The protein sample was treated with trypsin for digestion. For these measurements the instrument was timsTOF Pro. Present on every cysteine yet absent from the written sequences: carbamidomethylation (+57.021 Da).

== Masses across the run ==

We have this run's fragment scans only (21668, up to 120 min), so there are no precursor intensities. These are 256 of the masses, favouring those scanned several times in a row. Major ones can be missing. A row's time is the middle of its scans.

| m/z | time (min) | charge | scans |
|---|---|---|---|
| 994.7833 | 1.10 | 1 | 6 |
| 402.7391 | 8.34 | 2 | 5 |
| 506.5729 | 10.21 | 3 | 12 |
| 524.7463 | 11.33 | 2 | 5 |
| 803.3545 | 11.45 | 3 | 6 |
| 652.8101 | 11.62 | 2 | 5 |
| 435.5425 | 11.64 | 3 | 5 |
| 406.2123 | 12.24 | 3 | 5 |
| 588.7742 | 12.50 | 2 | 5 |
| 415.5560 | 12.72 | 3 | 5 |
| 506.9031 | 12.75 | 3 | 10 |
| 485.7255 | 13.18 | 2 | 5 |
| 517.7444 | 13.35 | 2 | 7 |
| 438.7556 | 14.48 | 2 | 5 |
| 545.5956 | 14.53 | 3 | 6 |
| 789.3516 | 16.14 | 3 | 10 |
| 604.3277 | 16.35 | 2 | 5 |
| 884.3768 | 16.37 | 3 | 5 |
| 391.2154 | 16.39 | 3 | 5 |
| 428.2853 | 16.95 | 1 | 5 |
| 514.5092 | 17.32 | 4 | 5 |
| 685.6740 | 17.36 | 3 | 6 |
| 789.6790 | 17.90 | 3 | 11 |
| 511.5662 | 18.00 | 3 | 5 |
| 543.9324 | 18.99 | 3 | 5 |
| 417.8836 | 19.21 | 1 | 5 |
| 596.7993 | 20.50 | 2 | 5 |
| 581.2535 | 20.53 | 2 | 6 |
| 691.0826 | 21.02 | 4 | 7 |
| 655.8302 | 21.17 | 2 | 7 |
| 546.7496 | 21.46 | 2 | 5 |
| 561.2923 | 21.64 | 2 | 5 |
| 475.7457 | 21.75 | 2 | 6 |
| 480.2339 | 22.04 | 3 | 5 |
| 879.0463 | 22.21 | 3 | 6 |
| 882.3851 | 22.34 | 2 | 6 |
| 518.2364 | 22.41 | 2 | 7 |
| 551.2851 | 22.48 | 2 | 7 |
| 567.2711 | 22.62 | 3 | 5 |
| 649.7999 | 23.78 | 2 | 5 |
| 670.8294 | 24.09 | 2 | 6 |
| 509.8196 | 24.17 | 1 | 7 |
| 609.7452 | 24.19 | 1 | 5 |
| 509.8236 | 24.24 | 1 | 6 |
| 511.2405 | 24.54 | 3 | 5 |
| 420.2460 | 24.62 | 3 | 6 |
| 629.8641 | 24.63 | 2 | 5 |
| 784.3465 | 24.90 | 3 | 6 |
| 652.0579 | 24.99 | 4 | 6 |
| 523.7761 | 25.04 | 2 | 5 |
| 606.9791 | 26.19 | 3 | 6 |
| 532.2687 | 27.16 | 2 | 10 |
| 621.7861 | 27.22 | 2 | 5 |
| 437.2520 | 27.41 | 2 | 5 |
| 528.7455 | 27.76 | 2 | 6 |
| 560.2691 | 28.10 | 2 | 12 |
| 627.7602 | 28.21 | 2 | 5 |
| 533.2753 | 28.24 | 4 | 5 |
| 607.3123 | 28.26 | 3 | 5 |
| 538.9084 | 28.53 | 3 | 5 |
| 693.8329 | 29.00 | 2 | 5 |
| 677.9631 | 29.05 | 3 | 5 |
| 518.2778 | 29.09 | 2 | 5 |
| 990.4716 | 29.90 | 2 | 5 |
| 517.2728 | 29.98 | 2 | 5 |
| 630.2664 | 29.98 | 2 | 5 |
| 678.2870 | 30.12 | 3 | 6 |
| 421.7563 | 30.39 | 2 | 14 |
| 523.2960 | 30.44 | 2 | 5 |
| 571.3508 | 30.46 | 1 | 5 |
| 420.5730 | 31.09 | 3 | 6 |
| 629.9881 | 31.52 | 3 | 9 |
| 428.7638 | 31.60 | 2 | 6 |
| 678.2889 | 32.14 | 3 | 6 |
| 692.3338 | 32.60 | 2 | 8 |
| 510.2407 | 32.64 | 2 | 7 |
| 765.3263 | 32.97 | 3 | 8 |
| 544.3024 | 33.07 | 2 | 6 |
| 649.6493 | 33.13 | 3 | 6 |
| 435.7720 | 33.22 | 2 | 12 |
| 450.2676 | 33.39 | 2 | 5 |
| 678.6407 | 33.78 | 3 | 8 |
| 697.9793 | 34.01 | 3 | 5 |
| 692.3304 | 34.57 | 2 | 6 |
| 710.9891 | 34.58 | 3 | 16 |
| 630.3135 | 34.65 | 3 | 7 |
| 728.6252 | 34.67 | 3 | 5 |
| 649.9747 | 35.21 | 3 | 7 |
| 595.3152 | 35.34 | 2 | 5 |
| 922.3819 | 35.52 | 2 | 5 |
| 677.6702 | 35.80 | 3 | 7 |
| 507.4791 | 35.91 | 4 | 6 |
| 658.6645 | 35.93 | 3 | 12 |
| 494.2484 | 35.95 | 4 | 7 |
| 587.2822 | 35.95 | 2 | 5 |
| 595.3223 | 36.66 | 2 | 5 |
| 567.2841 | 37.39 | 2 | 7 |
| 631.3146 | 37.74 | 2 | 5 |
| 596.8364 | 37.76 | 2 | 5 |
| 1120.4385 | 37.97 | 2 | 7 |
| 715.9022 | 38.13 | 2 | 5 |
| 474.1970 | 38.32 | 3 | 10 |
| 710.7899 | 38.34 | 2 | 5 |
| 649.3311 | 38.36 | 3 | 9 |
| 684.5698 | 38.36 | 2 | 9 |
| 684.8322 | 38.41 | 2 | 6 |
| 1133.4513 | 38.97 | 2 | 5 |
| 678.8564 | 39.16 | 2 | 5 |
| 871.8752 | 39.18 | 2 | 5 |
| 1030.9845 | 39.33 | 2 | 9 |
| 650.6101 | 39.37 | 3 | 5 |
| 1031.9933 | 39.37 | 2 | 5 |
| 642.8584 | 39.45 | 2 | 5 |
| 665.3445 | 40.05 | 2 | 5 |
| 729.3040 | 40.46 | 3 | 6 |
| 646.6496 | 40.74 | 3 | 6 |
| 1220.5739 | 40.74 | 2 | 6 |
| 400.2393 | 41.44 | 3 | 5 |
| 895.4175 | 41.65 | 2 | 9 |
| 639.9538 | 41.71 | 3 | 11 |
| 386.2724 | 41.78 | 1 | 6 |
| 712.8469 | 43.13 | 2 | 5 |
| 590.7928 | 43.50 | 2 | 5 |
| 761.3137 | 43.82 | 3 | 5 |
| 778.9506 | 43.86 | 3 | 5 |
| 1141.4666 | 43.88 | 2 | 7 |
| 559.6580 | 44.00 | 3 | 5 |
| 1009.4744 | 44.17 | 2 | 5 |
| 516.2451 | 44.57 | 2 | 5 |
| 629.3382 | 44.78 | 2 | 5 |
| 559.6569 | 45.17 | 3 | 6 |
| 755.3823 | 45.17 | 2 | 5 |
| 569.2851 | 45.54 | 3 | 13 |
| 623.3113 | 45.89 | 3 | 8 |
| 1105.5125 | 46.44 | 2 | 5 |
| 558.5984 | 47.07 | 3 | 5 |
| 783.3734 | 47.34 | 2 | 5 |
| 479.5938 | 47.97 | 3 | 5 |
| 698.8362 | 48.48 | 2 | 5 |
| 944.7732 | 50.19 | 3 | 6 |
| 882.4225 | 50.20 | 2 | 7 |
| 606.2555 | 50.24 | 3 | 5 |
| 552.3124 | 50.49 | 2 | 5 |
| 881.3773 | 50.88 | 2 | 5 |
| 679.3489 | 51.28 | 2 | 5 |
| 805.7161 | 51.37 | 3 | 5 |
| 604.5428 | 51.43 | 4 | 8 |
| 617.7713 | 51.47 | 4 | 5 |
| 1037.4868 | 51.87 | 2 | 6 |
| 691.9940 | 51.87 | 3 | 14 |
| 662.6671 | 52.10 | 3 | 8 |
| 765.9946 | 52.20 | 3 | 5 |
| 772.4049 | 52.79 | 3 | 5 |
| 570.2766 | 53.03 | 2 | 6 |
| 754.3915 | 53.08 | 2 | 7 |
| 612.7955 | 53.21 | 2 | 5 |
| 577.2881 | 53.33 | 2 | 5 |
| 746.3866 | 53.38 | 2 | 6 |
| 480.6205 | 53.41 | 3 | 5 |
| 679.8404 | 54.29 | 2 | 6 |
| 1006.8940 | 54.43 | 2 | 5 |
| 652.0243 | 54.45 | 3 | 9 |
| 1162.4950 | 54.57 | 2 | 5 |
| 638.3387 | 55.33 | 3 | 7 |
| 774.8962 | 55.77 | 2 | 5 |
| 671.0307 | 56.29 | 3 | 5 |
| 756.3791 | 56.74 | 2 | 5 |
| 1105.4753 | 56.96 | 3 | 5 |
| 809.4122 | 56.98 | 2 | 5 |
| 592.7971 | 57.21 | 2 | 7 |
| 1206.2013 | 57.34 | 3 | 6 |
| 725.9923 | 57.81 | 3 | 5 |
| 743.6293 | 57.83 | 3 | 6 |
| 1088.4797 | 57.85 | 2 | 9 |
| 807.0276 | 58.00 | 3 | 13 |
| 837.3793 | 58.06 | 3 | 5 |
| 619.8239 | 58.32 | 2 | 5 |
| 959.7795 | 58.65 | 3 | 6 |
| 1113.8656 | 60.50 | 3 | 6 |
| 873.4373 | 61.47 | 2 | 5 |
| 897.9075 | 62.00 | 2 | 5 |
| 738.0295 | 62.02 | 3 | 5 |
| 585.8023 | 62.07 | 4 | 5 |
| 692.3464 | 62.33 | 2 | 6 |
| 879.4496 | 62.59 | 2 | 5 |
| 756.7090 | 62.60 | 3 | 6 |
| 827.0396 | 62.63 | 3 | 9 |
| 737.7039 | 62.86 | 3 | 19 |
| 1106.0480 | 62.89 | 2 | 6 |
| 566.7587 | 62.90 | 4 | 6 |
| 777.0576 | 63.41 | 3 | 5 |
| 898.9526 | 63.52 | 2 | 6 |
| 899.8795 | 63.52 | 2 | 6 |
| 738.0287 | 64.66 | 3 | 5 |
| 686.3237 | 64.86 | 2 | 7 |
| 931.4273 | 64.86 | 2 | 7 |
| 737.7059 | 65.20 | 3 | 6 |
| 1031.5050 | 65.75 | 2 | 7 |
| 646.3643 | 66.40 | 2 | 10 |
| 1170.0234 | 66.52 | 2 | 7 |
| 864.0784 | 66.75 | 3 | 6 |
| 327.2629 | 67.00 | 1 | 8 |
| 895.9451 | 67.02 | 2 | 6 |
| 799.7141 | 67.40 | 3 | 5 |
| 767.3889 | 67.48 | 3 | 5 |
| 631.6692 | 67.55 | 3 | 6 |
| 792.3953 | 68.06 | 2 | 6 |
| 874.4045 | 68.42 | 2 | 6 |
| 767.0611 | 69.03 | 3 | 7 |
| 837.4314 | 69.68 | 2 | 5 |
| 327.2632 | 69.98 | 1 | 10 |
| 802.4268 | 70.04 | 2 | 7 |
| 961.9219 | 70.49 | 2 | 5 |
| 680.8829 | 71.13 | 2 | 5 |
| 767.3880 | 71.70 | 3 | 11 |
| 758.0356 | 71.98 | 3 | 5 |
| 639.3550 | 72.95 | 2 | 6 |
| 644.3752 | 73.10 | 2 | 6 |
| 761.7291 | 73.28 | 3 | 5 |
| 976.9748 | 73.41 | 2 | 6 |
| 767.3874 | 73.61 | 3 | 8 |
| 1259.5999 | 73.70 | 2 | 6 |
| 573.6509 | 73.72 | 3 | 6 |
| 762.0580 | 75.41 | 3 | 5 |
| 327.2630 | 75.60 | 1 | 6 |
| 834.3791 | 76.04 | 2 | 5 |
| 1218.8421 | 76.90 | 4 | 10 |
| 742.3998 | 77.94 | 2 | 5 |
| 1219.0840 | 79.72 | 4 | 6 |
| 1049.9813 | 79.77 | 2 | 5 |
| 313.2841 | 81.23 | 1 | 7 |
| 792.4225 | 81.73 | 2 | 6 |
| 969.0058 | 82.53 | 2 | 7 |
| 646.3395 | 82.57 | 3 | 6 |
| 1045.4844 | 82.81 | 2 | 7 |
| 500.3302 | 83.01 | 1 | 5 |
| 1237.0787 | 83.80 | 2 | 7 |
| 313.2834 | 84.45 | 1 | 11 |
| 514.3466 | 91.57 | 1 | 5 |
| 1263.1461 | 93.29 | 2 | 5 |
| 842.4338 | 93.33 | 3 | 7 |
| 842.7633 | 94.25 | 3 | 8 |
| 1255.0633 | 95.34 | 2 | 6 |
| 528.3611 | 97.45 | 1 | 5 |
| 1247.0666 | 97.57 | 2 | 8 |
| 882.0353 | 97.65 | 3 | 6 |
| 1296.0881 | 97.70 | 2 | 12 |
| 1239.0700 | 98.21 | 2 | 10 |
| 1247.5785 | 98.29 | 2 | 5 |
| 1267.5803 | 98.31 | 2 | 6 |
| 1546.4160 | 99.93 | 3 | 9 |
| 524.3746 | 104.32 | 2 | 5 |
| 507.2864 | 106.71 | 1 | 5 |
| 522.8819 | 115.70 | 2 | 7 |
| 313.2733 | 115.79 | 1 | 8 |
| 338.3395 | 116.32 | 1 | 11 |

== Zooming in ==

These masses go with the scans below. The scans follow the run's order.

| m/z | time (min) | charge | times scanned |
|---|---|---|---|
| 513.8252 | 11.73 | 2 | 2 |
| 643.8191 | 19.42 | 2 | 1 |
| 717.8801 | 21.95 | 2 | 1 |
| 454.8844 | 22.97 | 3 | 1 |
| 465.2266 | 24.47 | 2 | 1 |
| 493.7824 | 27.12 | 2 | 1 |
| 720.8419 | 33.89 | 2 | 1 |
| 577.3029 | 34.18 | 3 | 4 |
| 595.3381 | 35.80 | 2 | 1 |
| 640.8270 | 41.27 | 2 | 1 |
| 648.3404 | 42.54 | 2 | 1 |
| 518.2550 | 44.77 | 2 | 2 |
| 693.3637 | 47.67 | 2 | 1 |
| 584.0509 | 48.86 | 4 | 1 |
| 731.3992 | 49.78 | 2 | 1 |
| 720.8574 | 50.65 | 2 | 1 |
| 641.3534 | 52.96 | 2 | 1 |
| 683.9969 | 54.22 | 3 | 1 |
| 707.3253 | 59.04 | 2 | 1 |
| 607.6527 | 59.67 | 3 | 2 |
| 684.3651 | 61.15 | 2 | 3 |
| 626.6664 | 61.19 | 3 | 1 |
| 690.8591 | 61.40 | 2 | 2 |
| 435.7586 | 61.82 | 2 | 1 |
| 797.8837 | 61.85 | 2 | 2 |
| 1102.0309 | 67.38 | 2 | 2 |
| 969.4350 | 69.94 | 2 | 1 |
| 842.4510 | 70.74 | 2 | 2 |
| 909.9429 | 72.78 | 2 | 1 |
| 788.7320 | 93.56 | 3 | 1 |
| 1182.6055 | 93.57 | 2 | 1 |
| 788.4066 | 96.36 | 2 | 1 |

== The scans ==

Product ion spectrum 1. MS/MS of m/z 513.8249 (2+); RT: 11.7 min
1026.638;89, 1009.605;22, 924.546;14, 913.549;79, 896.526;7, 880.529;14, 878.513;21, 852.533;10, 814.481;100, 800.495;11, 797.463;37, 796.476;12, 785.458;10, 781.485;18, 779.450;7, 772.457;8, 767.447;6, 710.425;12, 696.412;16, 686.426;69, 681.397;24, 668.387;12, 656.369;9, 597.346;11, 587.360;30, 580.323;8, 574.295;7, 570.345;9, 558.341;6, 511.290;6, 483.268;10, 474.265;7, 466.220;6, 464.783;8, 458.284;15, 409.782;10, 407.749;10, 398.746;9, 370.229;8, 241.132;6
Likeliest peptide: LVQVNRVAK 0.98
Identified fragments: y7++ 407.749, y5 587.360, y6 686.426, b6 710.425, y7-NH3 797.463, y7 814.481, a8 852.533, b8 880.529, y8-NH3 896.526, y8 913.549, prec 1026.638

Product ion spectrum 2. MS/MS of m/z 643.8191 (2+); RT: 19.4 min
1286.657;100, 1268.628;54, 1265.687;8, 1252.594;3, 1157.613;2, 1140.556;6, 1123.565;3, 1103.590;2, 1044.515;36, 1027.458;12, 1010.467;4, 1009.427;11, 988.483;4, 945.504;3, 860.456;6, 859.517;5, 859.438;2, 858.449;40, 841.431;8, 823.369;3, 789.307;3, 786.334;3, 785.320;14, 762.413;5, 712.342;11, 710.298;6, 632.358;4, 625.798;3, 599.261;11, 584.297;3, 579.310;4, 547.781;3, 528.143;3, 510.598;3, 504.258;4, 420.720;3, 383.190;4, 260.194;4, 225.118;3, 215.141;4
Likeliest peptide: EIGEPEKEDLK 0.99
Identified fragments: a2 215.141, b2-H2O 225.118, y2 260.194, b7-H2O++ 383.190, y7-H2O++ 420.720, y4 504.258, y10++ 579.310, internal-PEKED 599.261, y5 632.358, y7-NH3 841.431, y7 858.449, b9-H2O 1009.427, b9 1027.458, y9 1044.515, b10 1140.556, y10 1157.613

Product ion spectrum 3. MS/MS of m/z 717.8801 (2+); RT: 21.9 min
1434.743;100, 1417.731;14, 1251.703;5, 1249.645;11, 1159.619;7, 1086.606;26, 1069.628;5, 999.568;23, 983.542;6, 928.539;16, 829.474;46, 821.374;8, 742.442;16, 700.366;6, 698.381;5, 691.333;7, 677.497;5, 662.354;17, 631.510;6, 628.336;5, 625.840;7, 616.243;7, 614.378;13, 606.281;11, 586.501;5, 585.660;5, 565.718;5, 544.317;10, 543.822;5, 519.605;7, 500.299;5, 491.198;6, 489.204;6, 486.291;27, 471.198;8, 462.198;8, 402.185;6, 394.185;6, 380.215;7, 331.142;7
Likeliest peptide: NAYSAVSGAKPIEK 0.99
Identified fragments: b3-H2O 331.142, y4 486.291, b5-H2O 489.204, y10++ 500.299, y11++ 543.822, b6 606.281, y5 614.378, y7 742.442, b9 821.374, y8 829.474, y9 928.539, y10 999.568, y11 1086.606, b12 1159.619, prec 1434.743

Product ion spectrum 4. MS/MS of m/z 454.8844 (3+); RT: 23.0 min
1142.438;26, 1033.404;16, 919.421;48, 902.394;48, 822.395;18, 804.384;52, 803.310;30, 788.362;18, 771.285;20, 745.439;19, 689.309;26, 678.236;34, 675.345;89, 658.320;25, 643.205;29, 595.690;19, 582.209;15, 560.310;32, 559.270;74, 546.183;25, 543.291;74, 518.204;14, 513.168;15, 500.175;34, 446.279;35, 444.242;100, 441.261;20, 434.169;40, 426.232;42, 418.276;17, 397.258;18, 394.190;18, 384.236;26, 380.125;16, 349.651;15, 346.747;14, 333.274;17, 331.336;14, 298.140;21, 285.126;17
Likeliest peptide: KLFGNDEDPAEK 0.90
Identified fragments: internal-PAE 298.140, b7-NH3++ 394.190, y4-H2O 426.232, y4 444.242, b4 446.279, b5-NH3 543.291, y5 559.270, b5 560.310, b6-NH3 658.320, b6 675.345, b7 804.384, b8-NH3 902.394, b8 919.421

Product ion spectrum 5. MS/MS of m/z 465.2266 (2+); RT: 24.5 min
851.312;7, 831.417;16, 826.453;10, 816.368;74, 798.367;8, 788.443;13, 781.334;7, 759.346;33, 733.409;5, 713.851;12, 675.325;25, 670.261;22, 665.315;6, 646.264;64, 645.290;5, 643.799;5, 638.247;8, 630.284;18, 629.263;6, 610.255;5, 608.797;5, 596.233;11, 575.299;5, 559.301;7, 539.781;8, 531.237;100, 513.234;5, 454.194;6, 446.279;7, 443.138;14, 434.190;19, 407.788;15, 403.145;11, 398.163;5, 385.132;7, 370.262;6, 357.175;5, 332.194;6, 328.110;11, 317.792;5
Likeliest peptide: LGIDPDDGK 0.99
Identified fragments: internal-DPD 328.110, internal-PDDG 385.132, y4 434.190, internal-DPDD 443.138, y5 531.237, y6 646.264, y7 759.346, y8 816.368

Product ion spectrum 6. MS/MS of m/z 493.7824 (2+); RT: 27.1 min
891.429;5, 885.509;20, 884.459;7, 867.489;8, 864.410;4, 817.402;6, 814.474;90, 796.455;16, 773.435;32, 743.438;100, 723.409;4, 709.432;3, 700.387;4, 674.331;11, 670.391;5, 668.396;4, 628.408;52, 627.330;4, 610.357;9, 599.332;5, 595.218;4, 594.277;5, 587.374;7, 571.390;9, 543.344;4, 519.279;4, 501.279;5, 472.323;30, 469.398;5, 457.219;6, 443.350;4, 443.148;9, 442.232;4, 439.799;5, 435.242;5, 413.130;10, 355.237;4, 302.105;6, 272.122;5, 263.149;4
Likeliest peptide: TAADGVVVVR 0.99
Identified fragments: internal-DGV 272.122, y4 472.323, y5 571.390, y6 628.408, y7 743.438, y8 814.474, y9 885.509

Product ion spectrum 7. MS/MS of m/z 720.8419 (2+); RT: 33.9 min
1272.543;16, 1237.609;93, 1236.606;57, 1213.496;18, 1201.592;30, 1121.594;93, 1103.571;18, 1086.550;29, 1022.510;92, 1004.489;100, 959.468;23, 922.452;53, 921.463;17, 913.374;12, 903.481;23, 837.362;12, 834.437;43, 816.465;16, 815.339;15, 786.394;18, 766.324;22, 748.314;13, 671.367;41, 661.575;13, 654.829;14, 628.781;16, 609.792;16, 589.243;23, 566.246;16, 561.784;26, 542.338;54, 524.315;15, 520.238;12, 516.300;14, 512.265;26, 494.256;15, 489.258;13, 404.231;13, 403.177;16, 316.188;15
Likeliest peptide: KASVGVEYSTVDAD 0.99
Identified fragments: b6-H2O 524.315, b6 542.338, y6-H2O 589.243, b12-H2O++ 609.792, b7 671.367, b8 834.437, b9 921.463, b10-H2O 1004.489, b10 1022.510, b11-H2O 1103.571, b11 1121.594, b12 1236.606

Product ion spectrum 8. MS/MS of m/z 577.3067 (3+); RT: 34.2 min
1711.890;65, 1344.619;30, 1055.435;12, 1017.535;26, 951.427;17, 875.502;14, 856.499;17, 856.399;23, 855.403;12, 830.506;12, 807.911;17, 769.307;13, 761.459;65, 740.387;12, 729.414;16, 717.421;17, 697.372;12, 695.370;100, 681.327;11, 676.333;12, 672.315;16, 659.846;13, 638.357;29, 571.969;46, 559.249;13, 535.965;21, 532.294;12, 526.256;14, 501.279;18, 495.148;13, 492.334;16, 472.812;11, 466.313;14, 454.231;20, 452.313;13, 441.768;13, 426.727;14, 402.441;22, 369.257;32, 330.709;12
Likeliest peptide: VIRPPPTNCGALGYSK 0.99
Identified fragments: b6++ 330.709, b3 369.257, y4 454.231, b4 466.313, y6 638.357, y13-H2O++ 672.315, y13++ 681.327, y7 695.370, b14-NH3++ 740.387, b7 761.459, y8 855.403, b8 875.502, y9-H2O 951.427, b9-H2O 1017.535, y13-NH3 1344.619

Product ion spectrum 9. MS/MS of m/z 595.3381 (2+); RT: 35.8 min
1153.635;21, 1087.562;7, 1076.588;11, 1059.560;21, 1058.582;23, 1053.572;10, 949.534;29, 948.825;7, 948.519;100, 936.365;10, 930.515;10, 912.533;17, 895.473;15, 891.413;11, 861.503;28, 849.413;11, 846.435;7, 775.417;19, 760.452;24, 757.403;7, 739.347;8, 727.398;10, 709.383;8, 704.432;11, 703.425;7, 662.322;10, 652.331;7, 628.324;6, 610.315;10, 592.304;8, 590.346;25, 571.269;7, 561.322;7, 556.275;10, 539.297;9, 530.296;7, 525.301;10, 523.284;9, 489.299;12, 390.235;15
Likeliest peptide: IQSTGITVSVGK 0.99
Identified fragments: y4 390.235, y5 489.299, y11-NH3++ 530.296, y6 590.346, y7 703.425, y8 760.452, y9 861.503, y10-H2O 930.515, y10 948.519, y11-H2O 1058.582, y11-NH3 1059.560, y11 1076.588

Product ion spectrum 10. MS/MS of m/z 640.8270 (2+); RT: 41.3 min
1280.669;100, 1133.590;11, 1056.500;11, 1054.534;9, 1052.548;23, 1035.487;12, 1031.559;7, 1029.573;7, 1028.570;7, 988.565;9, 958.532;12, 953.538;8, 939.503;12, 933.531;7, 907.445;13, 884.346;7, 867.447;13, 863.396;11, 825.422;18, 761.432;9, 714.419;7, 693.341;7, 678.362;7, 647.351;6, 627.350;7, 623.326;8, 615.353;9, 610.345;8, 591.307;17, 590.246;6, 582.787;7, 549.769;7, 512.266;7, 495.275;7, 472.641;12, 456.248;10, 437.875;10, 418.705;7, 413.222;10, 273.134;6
Likeliest peptide: VENIFM(+15.99)LDRK 0.90
Identified fragments: y6++ 413.222, b4 456.248, y9-NH3++ 582.787, y9++ 591.307, y5 678.362, y6-CH4SO 761.432, y6 825.422, y8-CH4SO 988.565, y8 1052.548, prec 1280.669

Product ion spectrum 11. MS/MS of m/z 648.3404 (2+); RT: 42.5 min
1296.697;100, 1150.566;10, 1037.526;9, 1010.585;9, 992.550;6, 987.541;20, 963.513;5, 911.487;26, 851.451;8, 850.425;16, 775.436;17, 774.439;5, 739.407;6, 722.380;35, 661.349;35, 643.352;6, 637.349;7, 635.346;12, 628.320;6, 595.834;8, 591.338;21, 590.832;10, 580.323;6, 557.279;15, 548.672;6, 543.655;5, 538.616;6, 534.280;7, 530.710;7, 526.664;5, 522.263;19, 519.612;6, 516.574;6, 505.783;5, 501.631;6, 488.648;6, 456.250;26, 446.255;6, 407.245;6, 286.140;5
Likeliest peptide: DGLVHISQIADK 0.99
Identified fragments: b3 286.140, y4 446.255, y8++ 456.250, y9++ 505.783, b5 522.263, y5-NH3 557.279, y11++ 590.832, b6 635.346, y6-H2O 643.352, y6 661.349, b7 722.380, y7 774.439, b8 850.425, y8 911.487, b9 963.513, y9-H2O 992.550

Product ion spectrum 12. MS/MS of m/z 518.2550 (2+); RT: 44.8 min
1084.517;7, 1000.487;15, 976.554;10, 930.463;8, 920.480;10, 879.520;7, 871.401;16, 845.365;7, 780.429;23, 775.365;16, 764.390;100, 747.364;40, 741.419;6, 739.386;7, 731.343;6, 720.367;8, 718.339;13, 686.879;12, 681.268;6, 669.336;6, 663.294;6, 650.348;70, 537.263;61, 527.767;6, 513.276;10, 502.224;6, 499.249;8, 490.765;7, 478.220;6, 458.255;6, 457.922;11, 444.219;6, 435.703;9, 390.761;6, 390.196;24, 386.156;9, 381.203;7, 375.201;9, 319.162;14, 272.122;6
Likeliest peptide: DGVNLFAGDK 0.99
Identified fragments: b3 272.122, y3 319.162, internal-NLF 375.201, y4 390.196, b5 499.249, y5 537.263, y6 650.348, y7-NH3 747.364, y7 764.390, y9 920.480

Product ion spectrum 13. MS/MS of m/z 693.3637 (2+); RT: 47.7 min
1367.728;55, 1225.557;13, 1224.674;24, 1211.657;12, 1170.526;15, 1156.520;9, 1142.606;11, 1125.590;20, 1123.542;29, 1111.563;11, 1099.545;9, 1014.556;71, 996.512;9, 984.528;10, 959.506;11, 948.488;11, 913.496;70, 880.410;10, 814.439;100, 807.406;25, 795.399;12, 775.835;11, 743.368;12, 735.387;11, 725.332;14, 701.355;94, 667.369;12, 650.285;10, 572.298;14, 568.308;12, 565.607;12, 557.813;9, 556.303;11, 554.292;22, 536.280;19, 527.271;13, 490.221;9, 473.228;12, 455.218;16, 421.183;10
Likeliest peptide: GSVQTVLPLSDNR 0.90
Identified fragments: b5-H2O 455.218, b5 473.228, b6-H2O 554.292, b6 572.298, b7-H2O 667.369, y6 701.355, y7 814.439, y8 913.496, y9 1014.556, y10-NH3 1125.590, y10 1142.606, y11-NH3 1224.674

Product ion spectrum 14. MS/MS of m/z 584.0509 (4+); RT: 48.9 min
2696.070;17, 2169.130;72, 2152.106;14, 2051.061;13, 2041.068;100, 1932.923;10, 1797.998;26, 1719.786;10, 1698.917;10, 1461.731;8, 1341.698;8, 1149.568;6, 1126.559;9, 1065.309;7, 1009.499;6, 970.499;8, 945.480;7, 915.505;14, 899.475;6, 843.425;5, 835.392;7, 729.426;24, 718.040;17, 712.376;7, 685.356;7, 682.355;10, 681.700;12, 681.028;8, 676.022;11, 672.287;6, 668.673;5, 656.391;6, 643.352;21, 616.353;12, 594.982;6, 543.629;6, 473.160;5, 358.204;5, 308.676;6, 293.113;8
Likeliest peptide: YENEVALRQSVEADIN(+0.98)GLRR 0.60
Identified fragments: b2 293.113, y5++ 308.676, y5 616.353, y18+++ 681.028, y6 729.426, y8 915.505, y12-NH3 1341.698, y15 1698.917, y16 1797.998, y18 2041.068, y19-H2O 2152.106

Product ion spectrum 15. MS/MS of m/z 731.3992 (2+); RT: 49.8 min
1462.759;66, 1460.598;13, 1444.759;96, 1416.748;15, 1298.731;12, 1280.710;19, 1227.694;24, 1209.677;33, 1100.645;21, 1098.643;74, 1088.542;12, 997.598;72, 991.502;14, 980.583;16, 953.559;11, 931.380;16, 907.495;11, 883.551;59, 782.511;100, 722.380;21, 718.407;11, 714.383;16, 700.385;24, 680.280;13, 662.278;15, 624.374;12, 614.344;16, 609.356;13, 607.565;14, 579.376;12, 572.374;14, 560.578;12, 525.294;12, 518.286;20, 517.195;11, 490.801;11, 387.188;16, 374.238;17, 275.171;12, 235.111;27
Likeliest peptide: YAETNTPLVVVAGK 0.99
Identified fragments: b2 235.111, y3 275.171, y4 374.238, y10-NH3++ 490.801, y6 572.374, y12++ 614.344, b6-H2O 662.278, b6 680.280, y8 782.511, y9 883.551, y10-NH3 980.583, y10 997.598, b10 1088.542, y11 1098.643, y12-H2O 1209.677, y12 1227.694, y13-H2O 1280.710, y13 1298.731

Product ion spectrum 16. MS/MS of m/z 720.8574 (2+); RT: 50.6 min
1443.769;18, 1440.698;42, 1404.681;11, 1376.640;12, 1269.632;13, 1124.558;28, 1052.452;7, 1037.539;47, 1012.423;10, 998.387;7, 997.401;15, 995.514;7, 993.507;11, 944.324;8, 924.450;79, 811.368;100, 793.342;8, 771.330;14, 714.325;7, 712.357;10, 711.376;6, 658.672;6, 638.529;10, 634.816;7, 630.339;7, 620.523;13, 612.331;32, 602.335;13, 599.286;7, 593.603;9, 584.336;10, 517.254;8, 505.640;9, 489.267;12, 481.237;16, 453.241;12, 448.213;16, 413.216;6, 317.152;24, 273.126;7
Likeliest peptide: ATGSSILPEHPGFQ 0.99
Identified fragments: y4 448.213, a6 489.267, b6 517.254, b7-H2O 612.331, b7 630.339, y12++ 634.816, prec-NH3++ 712.357, y6 714.325, y7-H2O 793.342, y7 811.368, y8 924.450, b10 993.507, y9 1037.539, y10 1124.558, prec 1440.698

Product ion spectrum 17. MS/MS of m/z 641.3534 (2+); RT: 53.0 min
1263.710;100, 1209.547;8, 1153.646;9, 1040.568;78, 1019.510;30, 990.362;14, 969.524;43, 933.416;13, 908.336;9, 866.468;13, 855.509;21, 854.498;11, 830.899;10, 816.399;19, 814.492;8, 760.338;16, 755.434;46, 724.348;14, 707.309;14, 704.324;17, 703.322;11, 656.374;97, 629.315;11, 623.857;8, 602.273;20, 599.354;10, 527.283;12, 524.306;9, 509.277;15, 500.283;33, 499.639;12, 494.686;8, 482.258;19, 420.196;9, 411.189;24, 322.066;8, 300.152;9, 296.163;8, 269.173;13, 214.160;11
Likeliest peptide: QLADVVGVPVER 0.99
Identified fragments: b3-NH3 296.163, internal-LAD 300.152, b4-NH3 411.189, y4 500.283, b5-H2O 509.277, b5 527.283, y5 599.354, y6 656.374, y7 755.434, y8 854.498, y9 969.524, y10 1040.568, y11 1153.646

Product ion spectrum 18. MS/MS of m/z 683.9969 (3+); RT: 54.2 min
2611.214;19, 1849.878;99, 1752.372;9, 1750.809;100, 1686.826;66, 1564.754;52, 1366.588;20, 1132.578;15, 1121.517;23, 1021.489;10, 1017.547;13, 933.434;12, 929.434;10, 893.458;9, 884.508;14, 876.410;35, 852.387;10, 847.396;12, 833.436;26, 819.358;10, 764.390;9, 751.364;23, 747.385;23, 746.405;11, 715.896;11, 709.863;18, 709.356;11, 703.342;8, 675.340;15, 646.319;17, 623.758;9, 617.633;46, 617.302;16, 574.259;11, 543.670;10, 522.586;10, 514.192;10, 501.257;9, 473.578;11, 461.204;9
Likeliest peptide: SIVGEM(+15.99)GLDDALSSRDQIK 0.90
Identified fragments: y13++ 709.356, y13++ isotope 709.863, y6 746.405, y7 833.436, y15++ 847.396, y9 1017.547, y10 1132.578, y14 1564.754, y16 1750.809, y17 1849.878

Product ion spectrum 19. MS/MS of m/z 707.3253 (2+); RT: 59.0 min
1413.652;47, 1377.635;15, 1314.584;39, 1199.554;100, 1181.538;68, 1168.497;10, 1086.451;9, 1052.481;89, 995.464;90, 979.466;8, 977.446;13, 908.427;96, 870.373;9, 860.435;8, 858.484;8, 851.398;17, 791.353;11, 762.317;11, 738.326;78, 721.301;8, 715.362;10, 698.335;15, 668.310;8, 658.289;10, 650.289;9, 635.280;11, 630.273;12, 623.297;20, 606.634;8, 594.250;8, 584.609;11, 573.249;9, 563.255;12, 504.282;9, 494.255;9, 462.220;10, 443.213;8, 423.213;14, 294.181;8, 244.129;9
Likeliest peptide: VDFGSGIDEAEFK 0.99
Identified fragments: y2 294.181, y3 423.213, y4 494.255, b6 563.255, y5 623.297, prec-H2O++ 698.335, y6-NH3 721.301, y6 738.326, b8 791.353, y7 851.398, y8 908.427, y9-H2O 977.446, y9 995.464, y10 1052.481, y11-H2O 1181.538, y11 1199.554, y12 1314.584, prec 1413.652

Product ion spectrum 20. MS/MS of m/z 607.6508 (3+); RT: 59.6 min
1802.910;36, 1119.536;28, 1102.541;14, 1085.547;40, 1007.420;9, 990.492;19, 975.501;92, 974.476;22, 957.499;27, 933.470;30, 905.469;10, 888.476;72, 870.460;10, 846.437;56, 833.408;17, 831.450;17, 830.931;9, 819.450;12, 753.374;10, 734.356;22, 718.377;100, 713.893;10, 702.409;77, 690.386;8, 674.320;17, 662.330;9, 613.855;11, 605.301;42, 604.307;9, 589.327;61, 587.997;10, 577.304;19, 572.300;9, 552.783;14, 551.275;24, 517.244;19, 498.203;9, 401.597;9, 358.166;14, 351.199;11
Likeliest peptide: ERFTALQSGEIDVLSR 0.98
Identified fragments: b4-NH3 517.244, y5-NH3 572.300, a5 577.304, y5 589.327, b5 605.301, b12++ 674.320, a6 690.386, y6 702.409, b6 718.377, y7 831.450, b7 846.437, y8-H2O 870.460, y8 888.476, b8 933.470, y9-H2O 957.499, y9 975.501, b9 990.492, y10-H2O 1085.547, b10 1119.536

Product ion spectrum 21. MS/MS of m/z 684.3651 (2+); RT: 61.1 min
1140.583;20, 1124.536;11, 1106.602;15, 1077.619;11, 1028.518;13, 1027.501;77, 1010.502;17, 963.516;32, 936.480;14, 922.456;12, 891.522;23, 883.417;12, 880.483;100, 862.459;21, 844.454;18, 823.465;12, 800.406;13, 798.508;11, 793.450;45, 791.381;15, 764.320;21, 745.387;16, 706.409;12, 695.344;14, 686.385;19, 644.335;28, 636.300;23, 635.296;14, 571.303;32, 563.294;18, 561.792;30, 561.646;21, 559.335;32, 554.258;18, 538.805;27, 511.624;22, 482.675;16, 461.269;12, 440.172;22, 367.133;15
Likeliest peptide: AGVLM(+15.99)SSFIAEVK 0.99
Identified fragments: y5 559.335, y10-H2O++ 561.792, y6 706.409, b8-H2O 791.381, y7 793.450, y8-H2O 862.459, y8 880.483, b9 922.456, y9-NH3 1010.502, y9 1027.501, y10 1140.583

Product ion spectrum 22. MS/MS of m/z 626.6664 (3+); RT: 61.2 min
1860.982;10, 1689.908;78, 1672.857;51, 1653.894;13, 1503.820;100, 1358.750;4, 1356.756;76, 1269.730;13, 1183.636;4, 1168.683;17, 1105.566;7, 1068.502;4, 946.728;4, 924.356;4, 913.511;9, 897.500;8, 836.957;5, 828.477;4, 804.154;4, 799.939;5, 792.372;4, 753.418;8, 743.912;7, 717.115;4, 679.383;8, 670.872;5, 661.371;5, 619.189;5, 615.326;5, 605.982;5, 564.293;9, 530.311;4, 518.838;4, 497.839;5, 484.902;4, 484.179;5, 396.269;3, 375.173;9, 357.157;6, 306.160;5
Likeliest peptide: STWFSTVRPGLNLQGSK 0.90
Identified fragments: b3-H2O 357.157, y14-NH3++ 743.912, y9 913.511, y11 1168.683, y12 1269.730, y13 1356.756, y14 1503.820, y15 1689.908

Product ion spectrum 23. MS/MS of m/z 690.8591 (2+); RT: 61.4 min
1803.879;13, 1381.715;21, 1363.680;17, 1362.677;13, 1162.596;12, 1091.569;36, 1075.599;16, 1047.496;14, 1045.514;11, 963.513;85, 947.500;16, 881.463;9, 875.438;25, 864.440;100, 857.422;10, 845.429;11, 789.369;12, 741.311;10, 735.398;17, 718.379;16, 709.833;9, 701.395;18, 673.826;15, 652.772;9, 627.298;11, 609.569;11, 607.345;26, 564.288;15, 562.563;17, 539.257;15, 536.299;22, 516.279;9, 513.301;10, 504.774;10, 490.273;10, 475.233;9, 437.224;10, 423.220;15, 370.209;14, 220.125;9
Likeliest peptide: FAAQVEQALFEK 0.99
Identified fragments: internal-AAQV 370.209, y3 423.220, y4 536.299, y5 607.345, y6-NH3 718.379, y6 735.398, b8 845.429, y7 864.440, y8 963.513, y9 1091.569, y10 1162.596

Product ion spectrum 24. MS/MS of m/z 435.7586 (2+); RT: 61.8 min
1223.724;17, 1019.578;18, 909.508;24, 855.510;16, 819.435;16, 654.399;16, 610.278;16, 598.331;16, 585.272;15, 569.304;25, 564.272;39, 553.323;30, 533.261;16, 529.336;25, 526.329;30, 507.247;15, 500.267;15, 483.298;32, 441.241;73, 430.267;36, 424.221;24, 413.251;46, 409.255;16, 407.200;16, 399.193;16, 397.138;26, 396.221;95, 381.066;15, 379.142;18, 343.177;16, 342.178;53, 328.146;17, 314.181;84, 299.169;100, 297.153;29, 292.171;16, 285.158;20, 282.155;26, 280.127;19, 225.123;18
Likeliest peptide: GGNIVIQGL 0.90
Identified fragments: y3-H2O 299.169, a4 314.181, b4 342.178, a5 413.251, b5-NH3 424.221, y4 430.267, b5 441.241, y5 529.336

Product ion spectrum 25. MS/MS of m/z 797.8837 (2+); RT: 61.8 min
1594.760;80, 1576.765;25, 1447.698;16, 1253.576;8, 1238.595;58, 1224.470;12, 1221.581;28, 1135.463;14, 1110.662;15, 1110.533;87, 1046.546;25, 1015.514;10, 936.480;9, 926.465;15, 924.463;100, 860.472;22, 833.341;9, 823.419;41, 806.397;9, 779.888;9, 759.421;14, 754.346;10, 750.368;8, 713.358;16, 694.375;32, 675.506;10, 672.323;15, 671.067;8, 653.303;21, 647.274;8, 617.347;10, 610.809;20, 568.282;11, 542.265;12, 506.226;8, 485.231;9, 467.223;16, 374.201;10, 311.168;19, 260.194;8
Likeliest peptide: EGGLQWTESM(+15.99)SILK 0.99
Identified fragments: y2 260.194, b5-H2O 467.223, b5 485.231, b6-H2O 653.303, y6 694.375, b7-H2O 754.346, y7-CH4SO 759.421, y7-NH3 806.397, y7 823.419, y8 924.463, y9-CH4SO 1046.546, y9 1110.533, b10 1135.463, y10-NH3 1221.581, y10 1238.595, y13-H2O 1447.698, prec 1594.760

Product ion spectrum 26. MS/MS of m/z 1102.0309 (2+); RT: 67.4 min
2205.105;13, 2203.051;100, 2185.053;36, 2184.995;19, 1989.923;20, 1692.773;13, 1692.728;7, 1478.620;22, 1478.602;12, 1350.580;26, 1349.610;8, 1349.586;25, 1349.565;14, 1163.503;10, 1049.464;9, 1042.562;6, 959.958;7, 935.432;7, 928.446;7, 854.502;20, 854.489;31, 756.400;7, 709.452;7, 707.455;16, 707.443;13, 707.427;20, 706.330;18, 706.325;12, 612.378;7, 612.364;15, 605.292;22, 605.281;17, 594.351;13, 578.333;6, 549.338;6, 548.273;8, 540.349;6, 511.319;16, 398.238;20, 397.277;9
Likeliest peptide: NVALLTIEGENDDITGN(+0.98)GQTK 0.80 / NVALLTIEGENDDITGNGQ(+0.98)TK 0.10
Identified fragments for the leading candidate: internal-VALL 397.277, b4 398.238, b5 511.319, y5 548.273, b6-H2O 594.351, y6 605.292, b6 612.378, y7 706.330, b7-H2O 707.443, b8 854.502, y18++ 959.958, y10 1049.464, y11 1163.503, y13 1349.586, y13 isotope 1350.580, y14 1478.620, y16 1692.773, y19 1989.923, prec 2203.051

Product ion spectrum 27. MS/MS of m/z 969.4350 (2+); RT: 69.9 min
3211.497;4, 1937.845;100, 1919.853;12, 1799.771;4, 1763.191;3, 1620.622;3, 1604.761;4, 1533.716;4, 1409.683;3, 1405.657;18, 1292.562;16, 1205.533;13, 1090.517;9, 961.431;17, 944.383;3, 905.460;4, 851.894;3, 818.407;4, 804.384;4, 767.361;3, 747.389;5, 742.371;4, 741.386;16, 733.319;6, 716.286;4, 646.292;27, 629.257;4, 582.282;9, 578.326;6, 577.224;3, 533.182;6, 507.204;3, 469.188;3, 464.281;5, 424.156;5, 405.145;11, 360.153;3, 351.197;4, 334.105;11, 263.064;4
Likeliest peptide: M(+15.99)DAAQLSDEGYYNIFGK 0.99
Identified fragments: b3 334.105, y3 351.197, b4 405.145, y4 464.281, y5 578.326, b6-CH4SO 582.282, b6-NH3 629.257, b6 646.292, b7-NH3 716.286, b7 733.319, y6 741.386, y13++ 767.361, y9 1090.517, y10 1205.533, y11 1292.562, y12 1405.657, y13 1533.716, y14 1604.761, prec 1937.845

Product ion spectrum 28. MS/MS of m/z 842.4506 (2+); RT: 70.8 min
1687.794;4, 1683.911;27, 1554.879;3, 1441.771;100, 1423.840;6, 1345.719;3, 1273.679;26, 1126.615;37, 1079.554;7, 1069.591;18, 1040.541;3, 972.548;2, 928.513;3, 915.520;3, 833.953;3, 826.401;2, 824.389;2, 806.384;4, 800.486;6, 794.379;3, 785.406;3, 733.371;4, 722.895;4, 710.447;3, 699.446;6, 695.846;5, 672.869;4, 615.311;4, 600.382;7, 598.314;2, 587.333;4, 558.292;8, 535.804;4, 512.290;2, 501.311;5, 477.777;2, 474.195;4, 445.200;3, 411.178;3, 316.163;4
Likeliest peptide: EIPAFGPGDTVVVQVR 0.99
Identified fragments: internal-PAF 316.163, y9-H2O++ 477.777, y4 501.311, b5 558.292, y5 600.382, b6 615.311, y13++ 672.869, y6 699.446, y7 800.486, prec-NH3++ 833.953, y8 915.520, y9 972.548, y10 1069.591, y11 1126.615, y12 1273.679, y14 1441.771, y15 1554.879

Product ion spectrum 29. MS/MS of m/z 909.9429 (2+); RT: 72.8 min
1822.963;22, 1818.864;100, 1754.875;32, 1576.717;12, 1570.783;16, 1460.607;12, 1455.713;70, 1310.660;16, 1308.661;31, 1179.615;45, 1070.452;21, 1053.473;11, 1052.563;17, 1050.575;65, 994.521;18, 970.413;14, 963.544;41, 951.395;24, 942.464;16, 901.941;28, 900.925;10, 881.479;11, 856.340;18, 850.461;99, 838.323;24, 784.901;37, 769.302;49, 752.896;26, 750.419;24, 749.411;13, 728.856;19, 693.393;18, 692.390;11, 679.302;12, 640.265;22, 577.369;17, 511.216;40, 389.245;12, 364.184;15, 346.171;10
Likeliest peptide: SYIM(+15.99)EESITGDFAIVK 0.99
Identified fragments: b3-H2O 346.171, b3 364.184, b4 511.216, y5 577.369, b5 640.265, y6 692.390, y7 749.411, y14-CH4SO++ 752.896, b6 769.302, y14++ 784.901, b7-H2O 838.323, y8 850.461, b7 856.340, prec-H2O++ 900.925, b8-H2O 951.395, y9 963.544, y10 1050.575, b9 1070.452, y11 1179.615, y12 1308.661, y13 1455.713, b13 1460.607, prec 1818.864

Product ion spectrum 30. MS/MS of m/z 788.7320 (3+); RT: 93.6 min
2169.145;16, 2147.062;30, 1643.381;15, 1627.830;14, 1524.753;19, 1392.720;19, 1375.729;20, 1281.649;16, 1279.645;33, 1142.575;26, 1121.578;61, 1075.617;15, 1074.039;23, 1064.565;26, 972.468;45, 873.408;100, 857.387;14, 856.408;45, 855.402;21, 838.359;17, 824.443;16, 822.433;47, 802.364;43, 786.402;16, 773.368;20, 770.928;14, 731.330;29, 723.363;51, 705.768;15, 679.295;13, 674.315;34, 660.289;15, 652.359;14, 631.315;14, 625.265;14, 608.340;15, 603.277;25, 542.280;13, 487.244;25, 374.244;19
Likeliest peptide: QAPDFTAAAVLGTGEIVDAYNLK 0.99
Identified fragments: y3 374.244, internal-PDFTAA 603.277, y5 608.340, y12-H2O++ 631.315, b6 660.289, y6 723.363, b7 731.330, b8 802.364, y7 822.433, b9-H2O 855.402, b9 873.408, b10 972.468, y9 1064.565, y21-H2O++ 1074.039, y10 1121.578, b12 1142.575, y12 1279.645, y13-NH3 1375.729, y13 1392.720, b16-H2O 1524.753, y21-H2O 2147.062

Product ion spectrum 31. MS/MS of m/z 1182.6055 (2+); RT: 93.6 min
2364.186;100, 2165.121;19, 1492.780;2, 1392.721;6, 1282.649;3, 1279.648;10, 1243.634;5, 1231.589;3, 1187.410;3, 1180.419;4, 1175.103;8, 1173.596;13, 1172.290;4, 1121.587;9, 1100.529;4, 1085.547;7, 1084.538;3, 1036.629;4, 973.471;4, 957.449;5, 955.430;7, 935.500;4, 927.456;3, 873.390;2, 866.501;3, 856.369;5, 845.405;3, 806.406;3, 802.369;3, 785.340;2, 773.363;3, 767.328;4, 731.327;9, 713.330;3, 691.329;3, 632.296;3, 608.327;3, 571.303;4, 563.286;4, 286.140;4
Same neutral mass as scan 30, in a different charge state and at about the same time. The peaks in common include scan 30's b7, b8, y10, y12 and y13.
Likeliest peptide: QAPDFTAAAVLGTGEIVDAYNLK 0.90
Identified fragments: internal-VDA 286.140, b7-H2O 713.330, b7 731.327, b8-NH3 785.340, b8 802.369, b9-NH3 856.369, b11 1085.547, y10 1121.587, prec-H2O++ 1173.596, b13 1243.634, y12 1279.648, b14-H2O 1282.649, y13 1392.721, y21 2165.121, prec 2364.186

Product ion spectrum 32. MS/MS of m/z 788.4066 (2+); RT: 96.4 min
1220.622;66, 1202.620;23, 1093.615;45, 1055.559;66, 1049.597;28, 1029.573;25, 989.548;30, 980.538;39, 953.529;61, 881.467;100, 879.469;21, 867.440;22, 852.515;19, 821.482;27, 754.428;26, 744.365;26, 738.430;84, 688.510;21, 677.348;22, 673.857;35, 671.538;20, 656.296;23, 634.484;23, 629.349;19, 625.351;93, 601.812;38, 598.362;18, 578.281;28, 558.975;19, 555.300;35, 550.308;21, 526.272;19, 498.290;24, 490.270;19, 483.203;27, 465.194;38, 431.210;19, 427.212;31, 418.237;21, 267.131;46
Likeliest peptide: GGQLPLTDVVITDTF 0.90
Identified fragments: y2 267.131, internal-PLTD 427.212, internal-ITDT 431.210, y4-H2O 465.194, y4 483.203, y5-H2O 578.281, internal-PLTDVV 625.351, y6-H2O 677.348, b9 881.467, b10 980.538, b11 1093.615, y11-H2O 1202.620, y11 1220.622

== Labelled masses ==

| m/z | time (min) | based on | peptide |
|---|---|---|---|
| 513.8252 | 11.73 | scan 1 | LVQVNRVAK |
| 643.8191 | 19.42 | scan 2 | EIGEPEKEDLK |
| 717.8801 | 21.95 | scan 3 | NAYSAVSGAKPIEK |
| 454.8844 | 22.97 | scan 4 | KLFGNDEDPAEK |
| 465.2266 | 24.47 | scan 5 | LGIDPDDGK |
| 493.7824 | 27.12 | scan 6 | TAADGVVVVR |
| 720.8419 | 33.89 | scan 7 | KASVGVEYSTVDAD |
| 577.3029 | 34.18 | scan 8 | VIRPPPTNCGALGYSK |
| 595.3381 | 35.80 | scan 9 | IQSTGITVSVGK |
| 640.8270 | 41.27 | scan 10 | VENIFM(+15.99)LDRK |
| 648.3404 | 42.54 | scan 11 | DGLVHISQIADK |
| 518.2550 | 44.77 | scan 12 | DGVNLFAGDK |
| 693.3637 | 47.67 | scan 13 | GSVQTVLPLSDNR |
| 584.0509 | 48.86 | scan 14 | YENEVALRQSVEADIN(+0.98)GLRR (uncertain) |
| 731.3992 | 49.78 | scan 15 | YAETNTPLVVVAGK |
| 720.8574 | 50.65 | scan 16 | ATGSSILPEHPGFQ |
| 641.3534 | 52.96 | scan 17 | QLADVVGVPVER |
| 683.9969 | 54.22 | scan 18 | SIVGEM(+15.99)GLDDALSSRDQIK |
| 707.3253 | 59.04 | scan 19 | VDFGSGIDEAEFK |
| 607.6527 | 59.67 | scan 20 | ERFTALQSGEIDVLSR |
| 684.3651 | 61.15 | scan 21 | AGVLM(+15.99)SSFIAEVK |
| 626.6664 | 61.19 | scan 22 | STWFSTVRPGLNLQGSK |
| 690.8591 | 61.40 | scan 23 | FAAQVEQALFEK |
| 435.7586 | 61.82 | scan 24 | GGNIVIQGL |
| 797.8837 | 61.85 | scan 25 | EGGLQWTESM(+15.99)SILK |
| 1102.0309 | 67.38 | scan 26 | NVALLTIEGENDDITGN(+0.98)GQTK (site uncertain) |
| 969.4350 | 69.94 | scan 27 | M(+15.99)DAAQLSDEGYYNIFGK |
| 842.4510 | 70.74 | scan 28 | EIPAFGPGDTVVVQVR |
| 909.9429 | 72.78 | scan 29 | SYIM(+15.99)EESITGDFAIVK |
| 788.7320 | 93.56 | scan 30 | QAPDFTAAAVLGTGEIVDAYNLK |
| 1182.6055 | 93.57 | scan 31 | QAPDFTAAAVLGTGEIVDAYNLK |
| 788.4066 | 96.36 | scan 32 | GGQLPLTDVVITDTF |